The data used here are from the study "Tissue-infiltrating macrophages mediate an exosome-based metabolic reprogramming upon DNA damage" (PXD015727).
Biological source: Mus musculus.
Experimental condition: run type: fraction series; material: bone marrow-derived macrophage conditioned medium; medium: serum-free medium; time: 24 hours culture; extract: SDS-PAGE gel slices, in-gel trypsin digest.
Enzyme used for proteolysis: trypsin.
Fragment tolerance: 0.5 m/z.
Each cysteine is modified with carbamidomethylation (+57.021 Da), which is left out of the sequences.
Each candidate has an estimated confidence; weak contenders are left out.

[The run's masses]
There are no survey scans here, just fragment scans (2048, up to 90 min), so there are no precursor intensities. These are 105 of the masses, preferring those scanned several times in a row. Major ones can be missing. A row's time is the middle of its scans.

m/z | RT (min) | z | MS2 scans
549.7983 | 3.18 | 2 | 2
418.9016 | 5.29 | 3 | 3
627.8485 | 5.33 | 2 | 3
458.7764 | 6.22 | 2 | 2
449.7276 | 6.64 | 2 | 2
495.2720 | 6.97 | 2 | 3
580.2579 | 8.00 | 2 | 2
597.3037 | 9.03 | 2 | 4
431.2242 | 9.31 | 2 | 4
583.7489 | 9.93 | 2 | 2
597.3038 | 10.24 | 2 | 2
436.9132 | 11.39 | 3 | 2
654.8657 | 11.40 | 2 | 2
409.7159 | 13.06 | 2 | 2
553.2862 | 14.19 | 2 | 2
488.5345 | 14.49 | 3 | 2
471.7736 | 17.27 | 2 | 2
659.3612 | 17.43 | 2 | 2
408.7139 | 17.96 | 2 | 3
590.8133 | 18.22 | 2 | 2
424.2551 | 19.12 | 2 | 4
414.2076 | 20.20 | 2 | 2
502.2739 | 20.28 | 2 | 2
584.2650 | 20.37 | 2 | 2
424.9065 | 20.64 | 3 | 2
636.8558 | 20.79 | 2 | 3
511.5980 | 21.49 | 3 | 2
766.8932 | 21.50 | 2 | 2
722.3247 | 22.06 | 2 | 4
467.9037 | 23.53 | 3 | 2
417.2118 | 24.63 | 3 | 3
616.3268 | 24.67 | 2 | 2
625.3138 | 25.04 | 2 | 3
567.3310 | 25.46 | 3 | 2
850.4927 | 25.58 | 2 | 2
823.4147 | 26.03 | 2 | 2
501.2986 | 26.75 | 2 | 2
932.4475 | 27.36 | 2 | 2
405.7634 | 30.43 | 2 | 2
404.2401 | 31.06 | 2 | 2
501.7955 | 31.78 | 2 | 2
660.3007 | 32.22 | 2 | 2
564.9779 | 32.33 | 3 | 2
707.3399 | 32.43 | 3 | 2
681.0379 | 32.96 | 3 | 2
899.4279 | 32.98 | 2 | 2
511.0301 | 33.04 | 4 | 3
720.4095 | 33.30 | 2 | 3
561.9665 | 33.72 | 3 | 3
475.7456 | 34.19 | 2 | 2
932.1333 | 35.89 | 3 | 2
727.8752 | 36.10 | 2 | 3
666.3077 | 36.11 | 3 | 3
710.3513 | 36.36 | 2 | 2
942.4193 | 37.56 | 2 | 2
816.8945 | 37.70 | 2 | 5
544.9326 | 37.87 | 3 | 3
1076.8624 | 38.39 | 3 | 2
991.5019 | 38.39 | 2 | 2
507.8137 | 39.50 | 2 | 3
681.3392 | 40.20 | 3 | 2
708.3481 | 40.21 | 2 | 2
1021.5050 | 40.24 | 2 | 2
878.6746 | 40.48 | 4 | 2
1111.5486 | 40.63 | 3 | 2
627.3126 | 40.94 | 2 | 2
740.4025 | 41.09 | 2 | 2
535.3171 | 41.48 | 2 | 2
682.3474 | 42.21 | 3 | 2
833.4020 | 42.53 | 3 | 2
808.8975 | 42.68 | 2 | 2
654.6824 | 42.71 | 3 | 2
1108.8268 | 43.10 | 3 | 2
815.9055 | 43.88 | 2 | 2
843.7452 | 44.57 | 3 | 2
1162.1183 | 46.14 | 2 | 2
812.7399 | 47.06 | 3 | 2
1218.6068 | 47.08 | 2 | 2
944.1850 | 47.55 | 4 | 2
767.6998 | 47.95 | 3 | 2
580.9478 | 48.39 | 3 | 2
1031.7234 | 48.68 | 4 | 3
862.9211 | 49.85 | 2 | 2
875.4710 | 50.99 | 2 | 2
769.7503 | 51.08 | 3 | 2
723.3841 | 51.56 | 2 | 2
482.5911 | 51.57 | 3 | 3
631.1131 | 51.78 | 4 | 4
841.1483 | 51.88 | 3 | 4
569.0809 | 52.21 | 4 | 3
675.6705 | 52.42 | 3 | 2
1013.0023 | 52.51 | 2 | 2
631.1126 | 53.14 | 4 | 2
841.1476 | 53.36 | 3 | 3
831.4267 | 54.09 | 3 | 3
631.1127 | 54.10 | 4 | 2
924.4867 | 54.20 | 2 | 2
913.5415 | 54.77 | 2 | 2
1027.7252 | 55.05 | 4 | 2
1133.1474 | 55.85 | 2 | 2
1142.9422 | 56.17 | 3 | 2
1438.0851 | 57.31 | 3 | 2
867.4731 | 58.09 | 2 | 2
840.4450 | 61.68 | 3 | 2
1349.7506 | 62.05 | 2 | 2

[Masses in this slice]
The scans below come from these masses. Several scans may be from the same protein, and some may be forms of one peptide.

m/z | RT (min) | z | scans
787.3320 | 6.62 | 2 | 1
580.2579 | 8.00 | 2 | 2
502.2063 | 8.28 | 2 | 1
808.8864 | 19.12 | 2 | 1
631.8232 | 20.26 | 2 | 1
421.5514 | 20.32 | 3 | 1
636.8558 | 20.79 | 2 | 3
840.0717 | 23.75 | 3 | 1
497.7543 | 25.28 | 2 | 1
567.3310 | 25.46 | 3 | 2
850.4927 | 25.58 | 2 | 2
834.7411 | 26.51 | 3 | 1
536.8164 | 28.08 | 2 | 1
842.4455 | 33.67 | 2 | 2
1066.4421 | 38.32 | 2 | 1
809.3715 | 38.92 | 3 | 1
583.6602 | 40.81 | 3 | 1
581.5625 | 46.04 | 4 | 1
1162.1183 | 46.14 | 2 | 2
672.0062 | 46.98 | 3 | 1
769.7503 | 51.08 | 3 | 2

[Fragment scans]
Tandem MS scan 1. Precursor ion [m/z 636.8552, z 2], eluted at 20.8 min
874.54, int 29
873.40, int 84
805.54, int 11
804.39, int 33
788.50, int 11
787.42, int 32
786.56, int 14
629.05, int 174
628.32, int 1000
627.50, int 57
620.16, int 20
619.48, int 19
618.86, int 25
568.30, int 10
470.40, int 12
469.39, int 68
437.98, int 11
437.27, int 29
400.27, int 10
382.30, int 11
Interpretation: QSALPAHVPPQK (90%)
Matched peaks: 437.27 [y8 2+]; 628.32 [parent-H2O 2+]; 787.42 [b8-NH3]; 788.50 [b8-NH3 M+1]; 804.39 [b8]; 805.54 [b8 M+1]; 873.40 [y8]; 874.54 [y8 M+1]

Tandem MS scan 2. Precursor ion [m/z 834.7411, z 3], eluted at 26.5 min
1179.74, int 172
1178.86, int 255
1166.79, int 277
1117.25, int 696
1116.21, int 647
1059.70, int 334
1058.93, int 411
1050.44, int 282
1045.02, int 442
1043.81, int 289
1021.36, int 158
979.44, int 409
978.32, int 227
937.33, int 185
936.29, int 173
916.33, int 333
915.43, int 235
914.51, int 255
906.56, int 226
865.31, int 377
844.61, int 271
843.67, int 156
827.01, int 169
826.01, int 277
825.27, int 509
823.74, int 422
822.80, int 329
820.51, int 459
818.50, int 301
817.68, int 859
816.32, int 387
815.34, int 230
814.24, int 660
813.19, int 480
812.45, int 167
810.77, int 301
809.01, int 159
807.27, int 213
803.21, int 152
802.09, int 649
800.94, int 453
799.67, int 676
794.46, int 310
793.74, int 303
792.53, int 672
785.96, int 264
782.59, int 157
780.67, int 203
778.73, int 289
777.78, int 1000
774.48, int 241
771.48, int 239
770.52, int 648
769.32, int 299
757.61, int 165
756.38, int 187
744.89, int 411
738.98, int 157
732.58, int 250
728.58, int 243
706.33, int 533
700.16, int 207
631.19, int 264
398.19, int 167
Interpretation: TAVDCGAVKHCQQMVWSKPTAK (99%)
Matched peaks: 398.19 [y4-H2O]; 631.19 [y6]; 706.33 [y18 3+]; 728.58 [b13 2+]; 732.58 [y12 2+]; 756.38 [b8-H2O]; 774.48 [b8]; 777.78 [y20 3+]; 800.94 [y13 2+]; 817.68 [y7]; 818.50 [y7 M+1]; 843.67 [b15 2+]; 865.31 [y14 2+]; 914.51 [y15 2+]; 916.33 [y8]; 936.29 [b16 2+]; 1058.93 [y18 2+]; 1116.21 [y19 2+]; 1178.86 [b21 2+]

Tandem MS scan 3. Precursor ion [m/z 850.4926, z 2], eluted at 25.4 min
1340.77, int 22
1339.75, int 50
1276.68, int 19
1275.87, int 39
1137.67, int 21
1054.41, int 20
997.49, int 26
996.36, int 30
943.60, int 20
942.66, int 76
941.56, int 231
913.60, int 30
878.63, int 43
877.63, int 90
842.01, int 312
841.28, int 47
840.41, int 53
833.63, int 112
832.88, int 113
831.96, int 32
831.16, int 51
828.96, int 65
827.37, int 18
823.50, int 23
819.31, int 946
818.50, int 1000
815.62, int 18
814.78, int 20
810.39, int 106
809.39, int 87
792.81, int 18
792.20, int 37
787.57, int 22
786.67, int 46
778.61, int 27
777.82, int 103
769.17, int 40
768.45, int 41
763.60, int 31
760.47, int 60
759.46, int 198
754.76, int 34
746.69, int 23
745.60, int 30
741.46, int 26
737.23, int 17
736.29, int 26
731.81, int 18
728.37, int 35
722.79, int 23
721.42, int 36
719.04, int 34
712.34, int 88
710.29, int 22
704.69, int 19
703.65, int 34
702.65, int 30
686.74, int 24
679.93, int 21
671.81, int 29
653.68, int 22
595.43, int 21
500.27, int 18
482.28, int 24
Interpretation: RVPM(ox)KTLVPATETIK (90%)
Matched peaks: 482.28 [b4-H2O]; 500.27 [b4]; 712.34 [b6-NH3]; 741.46 [y7-H2O]; 759.46 [y7]; 760.47 [y7 M+1]; 777.82 [b14 2+]; 840.41 [y8-H2O]; 913.60 [a8]; 941.56 [b8]; 942.66 [b8 M+1]; 1339.75 [b12]; 1340.77 [b12 M+1]

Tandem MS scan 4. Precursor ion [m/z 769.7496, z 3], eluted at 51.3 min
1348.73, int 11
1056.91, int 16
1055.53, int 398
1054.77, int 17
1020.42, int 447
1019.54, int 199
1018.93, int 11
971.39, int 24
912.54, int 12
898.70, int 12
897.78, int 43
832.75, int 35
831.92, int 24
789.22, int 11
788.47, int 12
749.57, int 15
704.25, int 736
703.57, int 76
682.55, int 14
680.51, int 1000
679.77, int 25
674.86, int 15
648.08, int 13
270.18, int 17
Interpretation: VVAPFMSNIPLLLYPQDHPR (90%)
Matched peaks: 680.51 [y17 3+]; 831.92 [y14 2+]; 897.78 [y15 2+]; 912.54 [y7]; 971.39 [y16 2+]; 1019.54 [y17 2+]; 1055.53 [y18 2+]; 1348.73 [y11]

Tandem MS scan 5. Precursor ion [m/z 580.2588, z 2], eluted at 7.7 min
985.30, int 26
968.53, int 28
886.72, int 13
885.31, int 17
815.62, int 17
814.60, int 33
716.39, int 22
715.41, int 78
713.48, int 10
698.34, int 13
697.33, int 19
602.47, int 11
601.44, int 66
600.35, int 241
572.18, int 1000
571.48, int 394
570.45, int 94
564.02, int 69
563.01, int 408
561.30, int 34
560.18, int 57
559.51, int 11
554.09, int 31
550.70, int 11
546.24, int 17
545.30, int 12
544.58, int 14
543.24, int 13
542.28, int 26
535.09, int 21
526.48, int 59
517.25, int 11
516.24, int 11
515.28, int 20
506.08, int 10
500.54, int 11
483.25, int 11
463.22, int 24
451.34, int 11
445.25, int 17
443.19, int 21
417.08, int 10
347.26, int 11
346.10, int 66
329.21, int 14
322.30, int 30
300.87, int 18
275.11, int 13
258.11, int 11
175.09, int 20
Interpretation: CNAVDHCKR (99%)
Matched peaks: 346.10 [b3]; 443.19 [y7 2+]; 463.22 [y3]; 542.28 [b5-H2O]; 560.18 [b5]; 571.48 [parent-H2O 2+]; 572.18 [parent-NH3 2+]; 600.35 [y4]; 601.44 [y4 M+1]; 715.41 [y5]; 716.39 [y5 M+1]; 968.53 [b8-NH3]; 985.30 [b8]

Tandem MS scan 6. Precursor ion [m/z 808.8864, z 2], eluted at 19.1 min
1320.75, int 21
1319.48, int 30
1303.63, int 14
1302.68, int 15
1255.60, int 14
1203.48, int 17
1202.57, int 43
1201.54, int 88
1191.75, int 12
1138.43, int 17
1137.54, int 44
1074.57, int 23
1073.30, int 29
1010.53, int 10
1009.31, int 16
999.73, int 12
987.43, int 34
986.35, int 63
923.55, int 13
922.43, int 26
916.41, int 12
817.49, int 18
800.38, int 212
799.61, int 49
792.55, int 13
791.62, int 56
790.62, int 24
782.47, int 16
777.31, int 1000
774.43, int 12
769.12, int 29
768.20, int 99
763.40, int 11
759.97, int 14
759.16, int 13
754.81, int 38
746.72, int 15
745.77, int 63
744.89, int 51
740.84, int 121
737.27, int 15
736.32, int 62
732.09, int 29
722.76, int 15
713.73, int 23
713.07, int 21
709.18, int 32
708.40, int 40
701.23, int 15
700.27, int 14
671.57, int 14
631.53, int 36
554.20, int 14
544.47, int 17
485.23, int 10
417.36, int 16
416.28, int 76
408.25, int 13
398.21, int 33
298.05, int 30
Interpretation: HCQQM(ox)VWSKPTAK (99%)
Matched peaks: 298.05 [b2]; 416.28 [y4]; 417.36 [y4 M+1]; 631.53 [y6]; 740.84 [y12 2+]; 986.35 [b7]; 987.43 [b7 M+1]; 1073.30 [b8]; 1201.54 [b9]; 1202.57 [b9 M+1]; 1319.48 [y11]

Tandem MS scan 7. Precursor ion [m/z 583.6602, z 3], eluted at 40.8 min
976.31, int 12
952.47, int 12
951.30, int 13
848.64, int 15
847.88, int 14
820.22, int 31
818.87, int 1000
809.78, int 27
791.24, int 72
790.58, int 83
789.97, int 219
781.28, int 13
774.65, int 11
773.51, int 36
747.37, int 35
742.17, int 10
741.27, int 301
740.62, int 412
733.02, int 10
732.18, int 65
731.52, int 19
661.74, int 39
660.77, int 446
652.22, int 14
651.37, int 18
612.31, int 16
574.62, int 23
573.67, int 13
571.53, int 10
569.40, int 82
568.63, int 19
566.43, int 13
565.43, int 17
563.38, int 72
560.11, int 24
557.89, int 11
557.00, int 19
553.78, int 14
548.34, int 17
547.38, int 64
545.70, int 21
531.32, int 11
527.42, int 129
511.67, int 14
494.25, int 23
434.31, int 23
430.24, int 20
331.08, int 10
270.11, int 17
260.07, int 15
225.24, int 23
Interpretation: IGVCPSAYKLLLGTEK (99%)
Matched peaks: 430.24 [b4]; 434.31 [y4]; 527.42 [b5]; 547.38 [y5]; 548.34 [y5 M+1]; 660.77 [y12 2+]; 740.62 [y13 2+]; 773.51 [y7]; 774.65 [y7 M+1]; 789.97 [y14 2+]; 818.87 [y15 2+]

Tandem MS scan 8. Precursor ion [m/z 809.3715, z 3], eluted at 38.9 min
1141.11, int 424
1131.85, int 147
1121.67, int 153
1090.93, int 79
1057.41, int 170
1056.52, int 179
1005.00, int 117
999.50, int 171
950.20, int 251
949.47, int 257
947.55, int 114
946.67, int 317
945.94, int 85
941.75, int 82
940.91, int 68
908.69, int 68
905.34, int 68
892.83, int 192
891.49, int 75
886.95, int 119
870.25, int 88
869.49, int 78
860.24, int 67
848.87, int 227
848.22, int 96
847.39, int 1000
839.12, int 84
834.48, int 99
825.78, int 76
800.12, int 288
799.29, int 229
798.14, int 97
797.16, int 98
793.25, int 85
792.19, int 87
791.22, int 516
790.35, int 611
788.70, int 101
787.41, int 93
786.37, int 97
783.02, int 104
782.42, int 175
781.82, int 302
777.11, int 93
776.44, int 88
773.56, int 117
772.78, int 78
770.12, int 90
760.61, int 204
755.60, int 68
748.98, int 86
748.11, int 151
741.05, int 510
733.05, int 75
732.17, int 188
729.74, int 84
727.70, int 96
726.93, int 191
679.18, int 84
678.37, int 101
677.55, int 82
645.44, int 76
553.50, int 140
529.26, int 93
Interpretation: ANEDVCQDCM(ox)KLVSDVQTAVK (99%)
Matched peaks: 529.26 [b5]; 645.44 [y6]; 741.05 [b12 2+]; 748.11 [y13 2+ or y19 3+]; 760.61 [y7]; 790.35 [b13 2+]; 847.39 [y8]; 848.22 [y8 M+1]; 869.49 [y15 2+]; 891.49 [b15 2+]; 946.67 [y9]; 947.55 [y9 M+1]; 949.47 [y16 2+]; 1005.00 [b17 2+]; 1056.52 [y18 2+]; 1090.93 [b19 2+]

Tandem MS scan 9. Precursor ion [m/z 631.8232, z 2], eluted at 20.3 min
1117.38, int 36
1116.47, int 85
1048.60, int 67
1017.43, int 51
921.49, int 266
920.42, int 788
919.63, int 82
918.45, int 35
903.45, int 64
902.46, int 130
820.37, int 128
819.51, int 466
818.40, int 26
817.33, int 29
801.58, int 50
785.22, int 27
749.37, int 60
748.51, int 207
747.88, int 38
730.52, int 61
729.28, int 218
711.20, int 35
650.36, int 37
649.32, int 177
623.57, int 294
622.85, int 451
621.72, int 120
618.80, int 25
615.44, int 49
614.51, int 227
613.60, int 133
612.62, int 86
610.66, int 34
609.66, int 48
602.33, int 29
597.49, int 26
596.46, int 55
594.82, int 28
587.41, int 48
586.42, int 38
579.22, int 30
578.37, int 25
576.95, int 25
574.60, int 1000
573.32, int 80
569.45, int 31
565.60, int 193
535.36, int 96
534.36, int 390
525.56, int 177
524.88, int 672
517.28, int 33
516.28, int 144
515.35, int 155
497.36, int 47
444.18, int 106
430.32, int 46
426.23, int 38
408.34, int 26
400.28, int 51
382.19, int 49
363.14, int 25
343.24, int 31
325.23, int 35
Interpretation: DVKTAVDCGAVK (99%)
Matched peaks: 343.24 [b3]; 426.23 [b4-H2O]; 444.18 [b4]; 497.36 [b5-H2O]; 515.35 [b5]; 524.88 [y10 2+]; 534.36 [y5]; 535.36 [y5 M+1]; 574.60 [y11 2+]; 586.42 [a6]; 596.46 [b6-H2O]; 614.51 [b6]; 615.44 [b6 M+1]; 622.85 [parent-H2O 2+]; 649.32 [y6]; 650.36 [y6 M+1]; 729.28 [b7]; 748.51 [y7]; 749.37 [y7 M+1]; 801.58 [y8-H2O]; 819.51 [y8]; 820.37 [y8 M+1]; 902.46 [y9-H2O]; 918.45 [a9]; 920.42 [y9]; 921.49 [y9 M+1]; 1017.43 [b10]; 1048.60 [y10]; 1116.47 [b11]; 1117.38 [b11 M+1]

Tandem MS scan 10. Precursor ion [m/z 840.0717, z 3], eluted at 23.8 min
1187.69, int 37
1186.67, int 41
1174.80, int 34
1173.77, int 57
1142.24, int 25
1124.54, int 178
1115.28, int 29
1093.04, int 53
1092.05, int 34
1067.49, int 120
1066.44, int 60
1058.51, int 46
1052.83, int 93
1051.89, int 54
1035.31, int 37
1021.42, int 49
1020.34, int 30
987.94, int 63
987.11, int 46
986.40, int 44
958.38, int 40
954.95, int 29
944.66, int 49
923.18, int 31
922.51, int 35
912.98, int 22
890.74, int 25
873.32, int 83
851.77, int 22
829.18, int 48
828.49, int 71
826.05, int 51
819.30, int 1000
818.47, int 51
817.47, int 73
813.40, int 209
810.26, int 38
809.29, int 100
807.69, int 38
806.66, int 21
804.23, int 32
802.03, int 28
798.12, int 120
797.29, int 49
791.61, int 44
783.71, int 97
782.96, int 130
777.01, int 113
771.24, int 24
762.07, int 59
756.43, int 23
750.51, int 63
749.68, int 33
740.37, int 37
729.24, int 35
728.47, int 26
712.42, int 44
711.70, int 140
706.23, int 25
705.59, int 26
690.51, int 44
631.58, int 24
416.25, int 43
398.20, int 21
Compared with scan 2, the neutral mass is about 15.99 Da heavier. Shared peaks include scan 2's y7. Moved by the same mass, divided by the ion's charge: scan 2's b21 2+ to 1186.67, y12 2+ to 740.37, y13 2+ to 809.29, y14 2+ to 873.32, y15 2+ to 922.51.
Interpretation: TAVDCGAVKHCQQM(ox)VWSKPTAK (99%)
Matched peaks: 398.20 [y4-H2O]; 416.25 [y4]; 711.70 [y18 3+]; 740.37 [y12 2+]; 782.96 [y20 3+]; 809.29 [y13 2+]; 817.47 [y7]; 873.32 [y14 2+]; 922.51 [y15 2+]; 987.94 [b17 2+]; 1186.67 [b21 2+]

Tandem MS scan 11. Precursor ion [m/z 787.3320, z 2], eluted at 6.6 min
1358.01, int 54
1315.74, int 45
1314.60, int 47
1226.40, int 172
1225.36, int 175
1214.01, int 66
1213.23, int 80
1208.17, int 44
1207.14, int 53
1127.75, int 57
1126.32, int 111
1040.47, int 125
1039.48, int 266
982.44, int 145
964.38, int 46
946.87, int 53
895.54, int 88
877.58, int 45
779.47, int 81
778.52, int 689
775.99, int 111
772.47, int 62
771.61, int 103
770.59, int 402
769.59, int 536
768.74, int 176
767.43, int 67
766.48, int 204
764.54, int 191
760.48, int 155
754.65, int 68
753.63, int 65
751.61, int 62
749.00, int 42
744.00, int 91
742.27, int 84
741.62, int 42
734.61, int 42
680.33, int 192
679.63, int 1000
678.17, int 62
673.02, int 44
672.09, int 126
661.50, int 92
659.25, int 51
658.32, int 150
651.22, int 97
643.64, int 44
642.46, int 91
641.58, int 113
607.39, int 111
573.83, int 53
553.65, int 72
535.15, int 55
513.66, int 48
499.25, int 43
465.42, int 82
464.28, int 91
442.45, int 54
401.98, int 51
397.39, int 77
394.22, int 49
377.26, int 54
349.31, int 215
Interpretation: SEGSSSGSESSKDSSR (99%)
Matched peaks: 349.31 [y3]; 464.28 [y4]; 535.15 [b6]; 607.39 [y12 2+]; 651.22 [y13 2+ or a8]; 661.50 [y6-H2O or b8-H2O]; 679.63 [y14 2+ or y6]; 744.00 [y15 2+]; 766.48 [y7]; 767.43 [y7 M+1]; 778.52 [parent-H2O 2+]; 895.54 [y8 or b10]; 982.44 [b11 or y9]; 1039.48 [y10]; 1040.47 [y10 M+1]; 1225.36 [b13]

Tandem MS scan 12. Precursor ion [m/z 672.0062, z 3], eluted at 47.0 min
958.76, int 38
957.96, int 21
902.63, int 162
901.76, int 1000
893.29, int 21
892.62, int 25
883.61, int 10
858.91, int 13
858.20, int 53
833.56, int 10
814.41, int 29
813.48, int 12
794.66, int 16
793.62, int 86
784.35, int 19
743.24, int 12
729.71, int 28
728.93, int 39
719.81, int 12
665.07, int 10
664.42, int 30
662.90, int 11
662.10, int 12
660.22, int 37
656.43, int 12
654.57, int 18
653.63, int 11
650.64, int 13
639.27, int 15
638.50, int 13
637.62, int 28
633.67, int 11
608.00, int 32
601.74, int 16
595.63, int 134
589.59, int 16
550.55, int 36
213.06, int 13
Interpretation: VLSEEEIDDNFKTLFSK (99%)
Matched peaks: 550.55 [y9 2+]; 595.63 [y15-H2O 3+ or y5]; 608.00 [y10 2+]; 664.42 [y11 2+]; 728.93 [y12 2+]; 793.62 [y13 2+]; 858.20 [y14 2+]; 892.62 [y15-H2O 2+]; 901.76 [y15 2+]; 957.96 [y16 2+]

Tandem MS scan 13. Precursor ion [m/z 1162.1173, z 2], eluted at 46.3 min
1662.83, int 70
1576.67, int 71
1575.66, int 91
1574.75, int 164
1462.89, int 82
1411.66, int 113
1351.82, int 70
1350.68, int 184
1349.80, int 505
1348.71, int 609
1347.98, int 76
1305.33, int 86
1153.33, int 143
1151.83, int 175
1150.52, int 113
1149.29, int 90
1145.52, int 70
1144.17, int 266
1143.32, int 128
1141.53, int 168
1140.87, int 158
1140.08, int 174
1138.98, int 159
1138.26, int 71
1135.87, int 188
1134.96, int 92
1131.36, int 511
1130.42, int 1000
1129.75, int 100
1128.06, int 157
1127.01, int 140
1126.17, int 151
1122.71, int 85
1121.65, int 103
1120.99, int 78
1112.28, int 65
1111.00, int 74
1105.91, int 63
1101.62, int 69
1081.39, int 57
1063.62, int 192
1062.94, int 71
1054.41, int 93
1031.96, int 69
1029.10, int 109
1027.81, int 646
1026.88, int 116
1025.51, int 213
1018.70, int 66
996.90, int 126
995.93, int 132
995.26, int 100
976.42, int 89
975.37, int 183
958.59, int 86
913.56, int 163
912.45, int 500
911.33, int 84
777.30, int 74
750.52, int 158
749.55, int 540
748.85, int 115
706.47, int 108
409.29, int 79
Compared with scan 4, the neutral mass is about 15.99 Da heavier. Shared peaks include scan 4's y7 and y11. Shifted by that mass, divided by the ion's charge: that scan's y17 2+ to 1027.81.
Interpretation: VVAPFM(ox)SNIPLLLYPQDHPR (99%)
Matched peaks: 409.29 [y3]; 749.55 [y6]; 750.52 [y6 M+1]; 912.45 [y7]; 913.56 [y7 M+1]; 958.59 [b9-NH3]; 975.37 [b9]; 976.42 [b9 M+1]; 1018.70 [y17-H2O 2+]; 1025.51 [y8]; 1027.81 [y17 2+]; 1054.41 [b10-H2O or y18-H2O 2+]; 1062.94 [y18 2+]; 1121.65 [y9-NH3]; 1122.71 [y9-NH3 M+1]; 1153.33 [parent-H2O 2+]; 1348.71 [y11]; 1349.80 [y11 M+1]; 1411.66 [b13]; 1574.75 [b14]; 1575.66 [b14 M+1]; 1662.83 [y14]

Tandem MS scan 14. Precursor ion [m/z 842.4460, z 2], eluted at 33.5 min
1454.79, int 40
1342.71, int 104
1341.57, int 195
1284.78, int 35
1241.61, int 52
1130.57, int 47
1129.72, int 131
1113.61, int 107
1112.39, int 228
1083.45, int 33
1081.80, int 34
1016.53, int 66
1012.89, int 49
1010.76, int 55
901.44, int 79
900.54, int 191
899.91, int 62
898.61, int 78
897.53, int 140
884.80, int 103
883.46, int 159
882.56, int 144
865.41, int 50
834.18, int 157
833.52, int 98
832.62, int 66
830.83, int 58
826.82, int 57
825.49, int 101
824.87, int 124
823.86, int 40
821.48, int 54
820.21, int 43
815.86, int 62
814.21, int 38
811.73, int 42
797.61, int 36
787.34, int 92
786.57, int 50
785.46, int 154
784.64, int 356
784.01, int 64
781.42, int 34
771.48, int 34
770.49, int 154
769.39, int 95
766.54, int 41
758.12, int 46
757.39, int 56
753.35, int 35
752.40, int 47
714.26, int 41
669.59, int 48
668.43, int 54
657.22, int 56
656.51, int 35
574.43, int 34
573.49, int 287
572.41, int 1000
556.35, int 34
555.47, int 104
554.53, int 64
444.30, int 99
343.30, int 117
Interpretation: GLSNACALLPDPARTK (99%)
Matched peaks: 555.47 [y5-NH3]; 556.35 [y5-NH3 M+1]; 572.41 [y5]; 573.49 [y5 M+1]; 656.51 [b7-H2O]; 757.39 [y14 2+]; 766.54 [y7-H2O]; 769.39 [b8-H2O or b15 2+]; 770.49 [b8-NH3]; 771.48 [b8-NH3 M+1]; 784.64 [y7]; 785.46 [y7 M+1]; 787.34 [b8]; 814.21 [y15 2+]; 833.52 [parent-H2O 2+]; 882.56 [b9-H2O]; 883.46 [b9-NH3]; 897.53 [y8]; 898.61 [y8 M+1]; 900.54 [b9]; 901.44 [b9 M+1]; 1010.76 [y9]; 1081.80 [y10]; 1112.39 [b11]; 1241.61 [y11]

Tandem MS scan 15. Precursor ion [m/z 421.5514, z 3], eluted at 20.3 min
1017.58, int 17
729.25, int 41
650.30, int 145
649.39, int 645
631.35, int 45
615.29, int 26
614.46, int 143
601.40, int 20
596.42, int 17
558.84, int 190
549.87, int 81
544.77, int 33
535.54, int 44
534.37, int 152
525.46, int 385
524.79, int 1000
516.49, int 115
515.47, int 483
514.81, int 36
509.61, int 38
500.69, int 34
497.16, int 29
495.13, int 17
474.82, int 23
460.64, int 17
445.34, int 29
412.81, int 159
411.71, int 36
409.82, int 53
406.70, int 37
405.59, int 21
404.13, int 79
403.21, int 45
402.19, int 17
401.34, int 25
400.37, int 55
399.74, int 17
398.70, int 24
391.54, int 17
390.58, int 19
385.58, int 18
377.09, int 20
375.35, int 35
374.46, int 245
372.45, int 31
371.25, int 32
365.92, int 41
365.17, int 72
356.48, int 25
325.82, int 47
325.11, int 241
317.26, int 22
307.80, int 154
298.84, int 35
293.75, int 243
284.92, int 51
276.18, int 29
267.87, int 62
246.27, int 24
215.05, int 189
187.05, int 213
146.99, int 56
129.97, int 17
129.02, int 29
Same neutral mass as scan 9, at another charge and at about the same time. Shared peaks include that scan's b5, b6, b10, y5, y6 and y10 2+.
Interpretation: DVKTAVDCGAVK (99%)
Matched peaks: 187.05 [a2]; 215.05 [b2]; 246.27 [y2]; 267.87 [y5 2+]; 307.80 [b6 2+]; 317.26 [y3]; 325.11 [y6 2+ or b3-H2O]; 374.46 [y4]; 375.35 [y4 M+1]; 445.34 [b8 2+]; 509.61 [b10 2+]; 515.47 [b5]; 516.49 [b5 M+1]; 524.79 [y10 2+]; 534.37 [y5]; 535.54 [y5 M+1]; 549.87 [b11-H2O 2+]; 558.84 [b11 2+]; 614.46 [b6]; 615.29 [b6 M+1]; 649.39 [y6]; 650.30 [y6 M+1]; 1017.58 [b10]

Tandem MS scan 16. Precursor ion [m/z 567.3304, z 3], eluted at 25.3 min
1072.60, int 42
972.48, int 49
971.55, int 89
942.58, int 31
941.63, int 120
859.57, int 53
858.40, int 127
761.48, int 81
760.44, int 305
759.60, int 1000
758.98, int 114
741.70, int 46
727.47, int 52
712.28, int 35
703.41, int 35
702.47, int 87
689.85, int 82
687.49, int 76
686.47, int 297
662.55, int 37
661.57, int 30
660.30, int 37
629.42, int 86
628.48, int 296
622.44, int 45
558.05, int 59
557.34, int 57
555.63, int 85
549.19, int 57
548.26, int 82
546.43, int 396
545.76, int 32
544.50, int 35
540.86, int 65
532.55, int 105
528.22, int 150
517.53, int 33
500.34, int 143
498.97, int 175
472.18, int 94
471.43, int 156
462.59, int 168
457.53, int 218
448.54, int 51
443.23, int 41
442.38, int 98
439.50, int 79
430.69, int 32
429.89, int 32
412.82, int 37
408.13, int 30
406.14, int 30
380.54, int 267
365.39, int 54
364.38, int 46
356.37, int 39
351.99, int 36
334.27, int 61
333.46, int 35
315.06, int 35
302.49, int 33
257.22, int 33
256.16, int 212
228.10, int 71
Same neutral mass as scan 3, at another charge and at about the same time. Shared peaks include scan 3's b4, b8 and y7.
Interpretation: RVPM(ox)KTLVPATETIK (99%)
Matched peaks: 256.16 [b2]; 380.54 [y7 2+]; 429.89 [y8 2+]; 462.59 [b8-H2O 2+]; 471.43 [b8 2+]; 472.18 [y4-H2O or a4]; 500.34 [b4]; 546.43 [b10-H2O 2+]; 555.63 [b10 2+]; 628.48 [b5]; 629.42 [b5 M+1]; 759.60 [y7]; 760.44 [y7 M+1]; 858.40 [y8]; 859.57 [y8 M+1]; 941.63 [b8]; 942.58 [b8 M+1]; 971.55 [y9]; 972.48 [y9 M+1]; 1072.60 [y10]

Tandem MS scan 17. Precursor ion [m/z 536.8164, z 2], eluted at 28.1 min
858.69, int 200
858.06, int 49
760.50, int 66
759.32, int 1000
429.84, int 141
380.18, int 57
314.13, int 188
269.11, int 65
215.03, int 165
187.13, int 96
Compared with scan 16, the neutral mass is about 627.35 Da lighter. The peaks in common include scan 16's y7, y7 2+ and y8 2+. Shifted by that mass: scan 16's b8 to 314.13 (b3 here).
Interpretation: TLVPATETIK (60%)
Matched peaks: 187.13 [a2]; 215.03 [b2]; 314.13 [b3]; 380.18 [y7 2+]; 429.84 [y8 2+]; 759.32 [y7]; 760.50 [y7 M+1]

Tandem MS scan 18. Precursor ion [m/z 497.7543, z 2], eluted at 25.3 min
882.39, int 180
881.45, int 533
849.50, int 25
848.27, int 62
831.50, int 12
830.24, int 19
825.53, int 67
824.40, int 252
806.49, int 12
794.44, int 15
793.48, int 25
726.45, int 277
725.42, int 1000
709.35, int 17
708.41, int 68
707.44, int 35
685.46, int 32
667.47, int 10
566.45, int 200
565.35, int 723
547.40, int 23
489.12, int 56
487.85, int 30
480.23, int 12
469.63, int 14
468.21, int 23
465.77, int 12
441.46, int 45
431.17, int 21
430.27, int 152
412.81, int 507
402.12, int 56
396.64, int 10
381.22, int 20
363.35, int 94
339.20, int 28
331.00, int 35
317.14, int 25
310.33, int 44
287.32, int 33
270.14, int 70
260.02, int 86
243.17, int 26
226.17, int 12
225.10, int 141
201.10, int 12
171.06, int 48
Compared with scan 7, this peptide measures about 754.46 Da lighter. The peaks in common include scan 7's b4. Shifted by that mass, divided by the ion's charge: scan 7's y14 2+ to 412.81 (y7 2+ here), y15 2+ to 441.46 (y8 2+ here).
Interpretation: IGVCPSAYK (99%)
Matched peaks: 171.06 [b2]; 270.14 [b3]; 310.33 [y2]; 363.35 [y6 2+ or y3-H2O]; 381.22 [y3]; 412.81 [y7 2+]; 430.27 [b4]; 431.17 [b4 M+1]; 441.46 [y8 2+]; 468.21 [y4]; 547.40 [y5-H2O]; 565.35 [y5]; 566.45 [y5 M+1]; 685.46 [b7]; 707.44 [y6-H2O]; 708.41 [y6-NH3]; 709.35 [y6-NH3 M+1]; 725.42 [y6]; 726.45 [y6 M+1]; 824.40 [y7]; 825.53 [y7 M+1]; 848.27 [b8]; 881.45 [y8]; 882.39 [y8 M+1]

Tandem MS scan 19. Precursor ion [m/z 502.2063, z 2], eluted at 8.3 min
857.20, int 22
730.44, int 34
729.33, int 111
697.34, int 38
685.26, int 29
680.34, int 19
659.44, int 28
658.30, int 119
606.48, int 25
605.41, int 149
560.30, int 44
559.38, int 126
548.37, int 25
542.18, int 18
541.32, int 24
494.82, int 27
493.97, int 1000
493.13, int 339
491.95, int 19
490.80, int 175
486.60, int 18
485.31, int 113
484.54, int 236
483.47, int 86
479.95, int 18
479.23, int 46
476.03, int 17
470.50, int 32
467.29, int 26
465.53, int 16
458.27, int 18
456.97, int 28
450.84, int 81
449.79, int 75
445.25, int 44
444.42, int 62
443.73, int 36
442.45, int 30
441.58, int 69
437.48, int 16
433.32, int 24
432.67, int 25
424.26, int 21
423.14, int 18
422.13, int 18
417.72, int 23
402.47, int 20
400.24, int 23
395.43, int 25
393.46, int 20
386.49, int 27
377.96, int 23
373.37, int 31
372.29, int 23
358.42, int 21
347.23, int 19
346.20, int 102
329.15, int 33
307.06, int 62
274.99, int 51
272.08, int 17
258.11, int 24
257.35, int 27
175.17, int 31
Compared with scan 5, the neutral mass is about 156.10 Da lighter. Shared peaks include scan 5's b3. Moved by the same mass: that scan's y3 to 307.06 (y2 here), y4 to 444.42 (y3 here), y5 to 559.38 (y4 here).
Interpretation: CNAVDHCK (99%)
Matched peaks: 307.06 [y2]; 329.15 [b3-NH3]; 346.20 [b3]; 444.42 [y3]; 493.13 [parent-H2O 2+]; 541.32 [y4-H2O]; 559.38 [y4]; 658.30 [y5]; 659.44 [y5 M+1]; 697.34 [b6]; 729.33 [y6]; 730.44 [y6 M+1]

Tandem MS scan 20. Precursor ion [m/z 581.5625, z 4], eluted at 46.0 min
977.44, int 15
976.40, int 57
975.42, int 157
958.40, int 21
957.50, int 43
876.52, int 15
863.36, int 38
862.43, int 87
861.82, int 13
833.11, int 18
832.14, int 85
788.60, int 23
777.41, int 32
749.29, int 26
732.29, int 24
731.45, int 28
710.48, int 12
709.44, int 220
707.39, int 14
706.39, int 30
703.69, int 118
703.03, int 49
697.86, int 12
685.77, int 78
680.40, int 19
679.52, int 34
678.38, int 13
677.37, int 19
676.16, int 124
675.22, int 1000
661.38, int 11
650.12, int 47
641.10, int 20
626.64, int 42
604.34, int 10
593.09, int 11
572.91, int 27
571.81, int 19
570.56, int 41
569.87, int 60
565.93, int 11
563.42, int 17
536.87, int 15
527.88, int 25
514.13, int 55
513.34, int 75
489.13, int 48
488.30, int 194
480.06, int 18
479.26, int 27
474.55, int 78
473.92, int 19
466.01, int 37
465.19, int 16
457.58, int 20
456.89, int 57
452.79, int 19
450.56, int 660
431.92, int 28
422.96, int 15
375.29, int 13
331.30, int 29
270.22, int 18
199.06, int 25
Interpretation: VVAPFM(ox)SNIPLLLYPQDHPR (99%)
Matched peaks: 199.06 [b2]; 450.56 [y11 3+]; 456.89 [y7 2+]; 488.30 [b9 2+ or y12 3+]; 513.34 [y8 2+]; 569.87 [y9 2+]; 675.22 [y11 2+]; 706.39 [b13 2+]; 709.44 [y18 3+]; 749.29 [y6]; 832.14 [y14 2+]; 862.43 [b8]; 863.36 [b8 M+1]; 957.50 [b9-H2O]; 975.42 [b9]; 976.40 [b9 M+1]

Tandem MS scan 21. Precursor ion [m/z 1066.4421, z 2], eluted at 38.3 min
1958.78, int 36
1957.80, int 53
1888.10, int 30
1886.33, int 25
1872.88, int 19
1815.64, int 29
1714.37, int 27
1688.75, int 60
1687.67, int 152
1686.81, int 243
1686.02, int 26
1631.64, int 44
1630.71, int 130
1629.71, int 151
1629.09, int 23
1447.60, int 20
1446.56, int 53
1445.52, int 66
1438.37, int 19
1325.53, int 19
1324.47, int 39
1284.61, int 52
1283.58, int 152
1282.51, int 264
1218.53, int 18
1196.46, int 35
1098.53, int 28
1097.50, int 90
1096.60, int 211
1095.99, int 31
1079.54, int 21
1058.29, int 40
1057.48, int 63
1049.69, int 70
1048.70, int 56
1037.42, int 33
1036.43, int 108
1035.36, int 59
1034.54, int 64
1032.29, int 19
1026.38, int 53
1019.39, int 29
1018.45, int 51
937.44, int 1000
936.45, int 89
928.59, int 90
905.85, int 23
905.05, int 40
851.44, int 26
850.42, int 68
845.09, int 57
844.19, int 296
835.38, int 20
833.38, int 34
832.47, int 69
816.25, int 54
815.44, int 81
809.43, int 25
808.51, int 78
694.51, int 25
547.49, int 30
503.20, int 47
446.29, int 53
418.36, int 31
Interpretation: CVWGPSYWCQNM(ox)ETAAR (99%)
Matched peaks: 446.29 [b3]; 503.20 [b4]; 547.49 [y5]; 694.51 [y6]; 808.51 [y7]; 809.43 [y7 M+1]; 815.44 [y13 2+]; 832.47 [b7-H2O]; 833.38 [b7-H2O M+1]; 844.19 [y14 2+]; 850.42 [b7]; 851.44 [b7 M+1]; 936.45 [y8]; 1018.45 [b8-H2O]; 1019.39 [b8-H2O M+1]; 1036.43 [b8]; 1037.42 [b8 M+1]; 1057.48 [parent-H2O 2+]; 1079.54 [y9-NH3]; 1096.60 [y9]; 1097.50 [y9 M+1]; 1196.46 [b9]; 1282.51 [y10]; 1283.58 [y10 M+1]; 1324.47 [b10]; 1325.53 [b10 M+1]; 1445.52 [y11]; 1446.56 [y11 M+1]; 1629.71 [y13]; 1630.71 [y13 M+1]; 1686.81 [y14]; 1687.67 [y14 M+1]; 1815.64 [b14]; 1872.88 [y15]; 1957.80 [b16]; 1958.78 [b16 M+1]

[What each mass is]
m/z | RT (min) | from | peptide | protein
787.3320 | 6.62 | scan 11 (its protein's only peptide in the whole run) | SEGSSSGSESSKDSSR | Mthfr (rests on one peptide)
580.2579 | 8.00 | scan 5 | CNAVDHCKR | Psap
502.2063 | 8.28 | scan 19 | CNAVDHCK | Psap
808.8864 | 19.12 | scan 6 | HCQQM(ox)VWSKPTAK | Psap
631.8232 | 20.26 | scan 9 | DVKTAVDCGAVK | Psap
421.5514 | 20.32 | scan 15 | DVKTAVDCGAVK | Psap
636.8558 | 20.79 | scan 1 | QSALPAHVPPQK | Psap
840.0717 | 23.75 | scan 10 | TAVDCGAVKHCQQM(ox)VWSKPTAK | Psap
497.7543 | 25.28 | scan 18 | IGVCPSAYK | Psap
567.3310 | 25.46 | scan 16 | RVPM(ox)KTLVPATETIK | Psap
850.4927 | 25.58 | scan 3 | RVPM(ox)KTLVPATETIK | Psap
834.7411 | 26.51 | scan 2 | TAVDCGAVKHCQQMVWSKPTAK | Psap
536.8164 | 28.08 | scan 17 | TLVPATETIK (uncertain) | Psap, if the peptide is right
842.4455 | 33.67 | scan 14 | GLSNACALLPDPARTK | Psap
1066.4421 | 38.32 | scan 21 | CVWGPSYWCQNM(ox)ETAAR | Psap
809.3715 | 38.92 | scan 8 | ANEDVCQDCM(ox)KLVSDVQTAVK | Psap
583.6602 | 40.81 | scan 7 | IGVCPSAYKLLLGTEK | Psap
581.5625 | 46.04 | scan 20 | VVAPFM(ox)SNIPLLLYPQDHPR | Psap
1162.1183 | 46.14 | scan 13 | VVAPFM(ox)SNIPLLLYPQDHPR | Psap
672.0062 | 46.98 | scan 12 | VLSEEEIDDNFKTLFSK | Capn1
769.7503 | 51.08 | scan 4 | VVAPFMSNIPLLLYPQDHPR | Psap

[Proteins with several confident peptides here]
- Scans 1, 2, 3, 4, 5, 6, 7, 8, 9, 10, 13, 14, 15, 16, 18, 19, 20 and 21: 13 peptides of Prosaposin (Psap, Q61207). These scans cover residues 35-59, 166-185, 192-212, 278-292, 343-358, 426-437 and 512-553 of its 557 residues. Scan 17 may belong here too.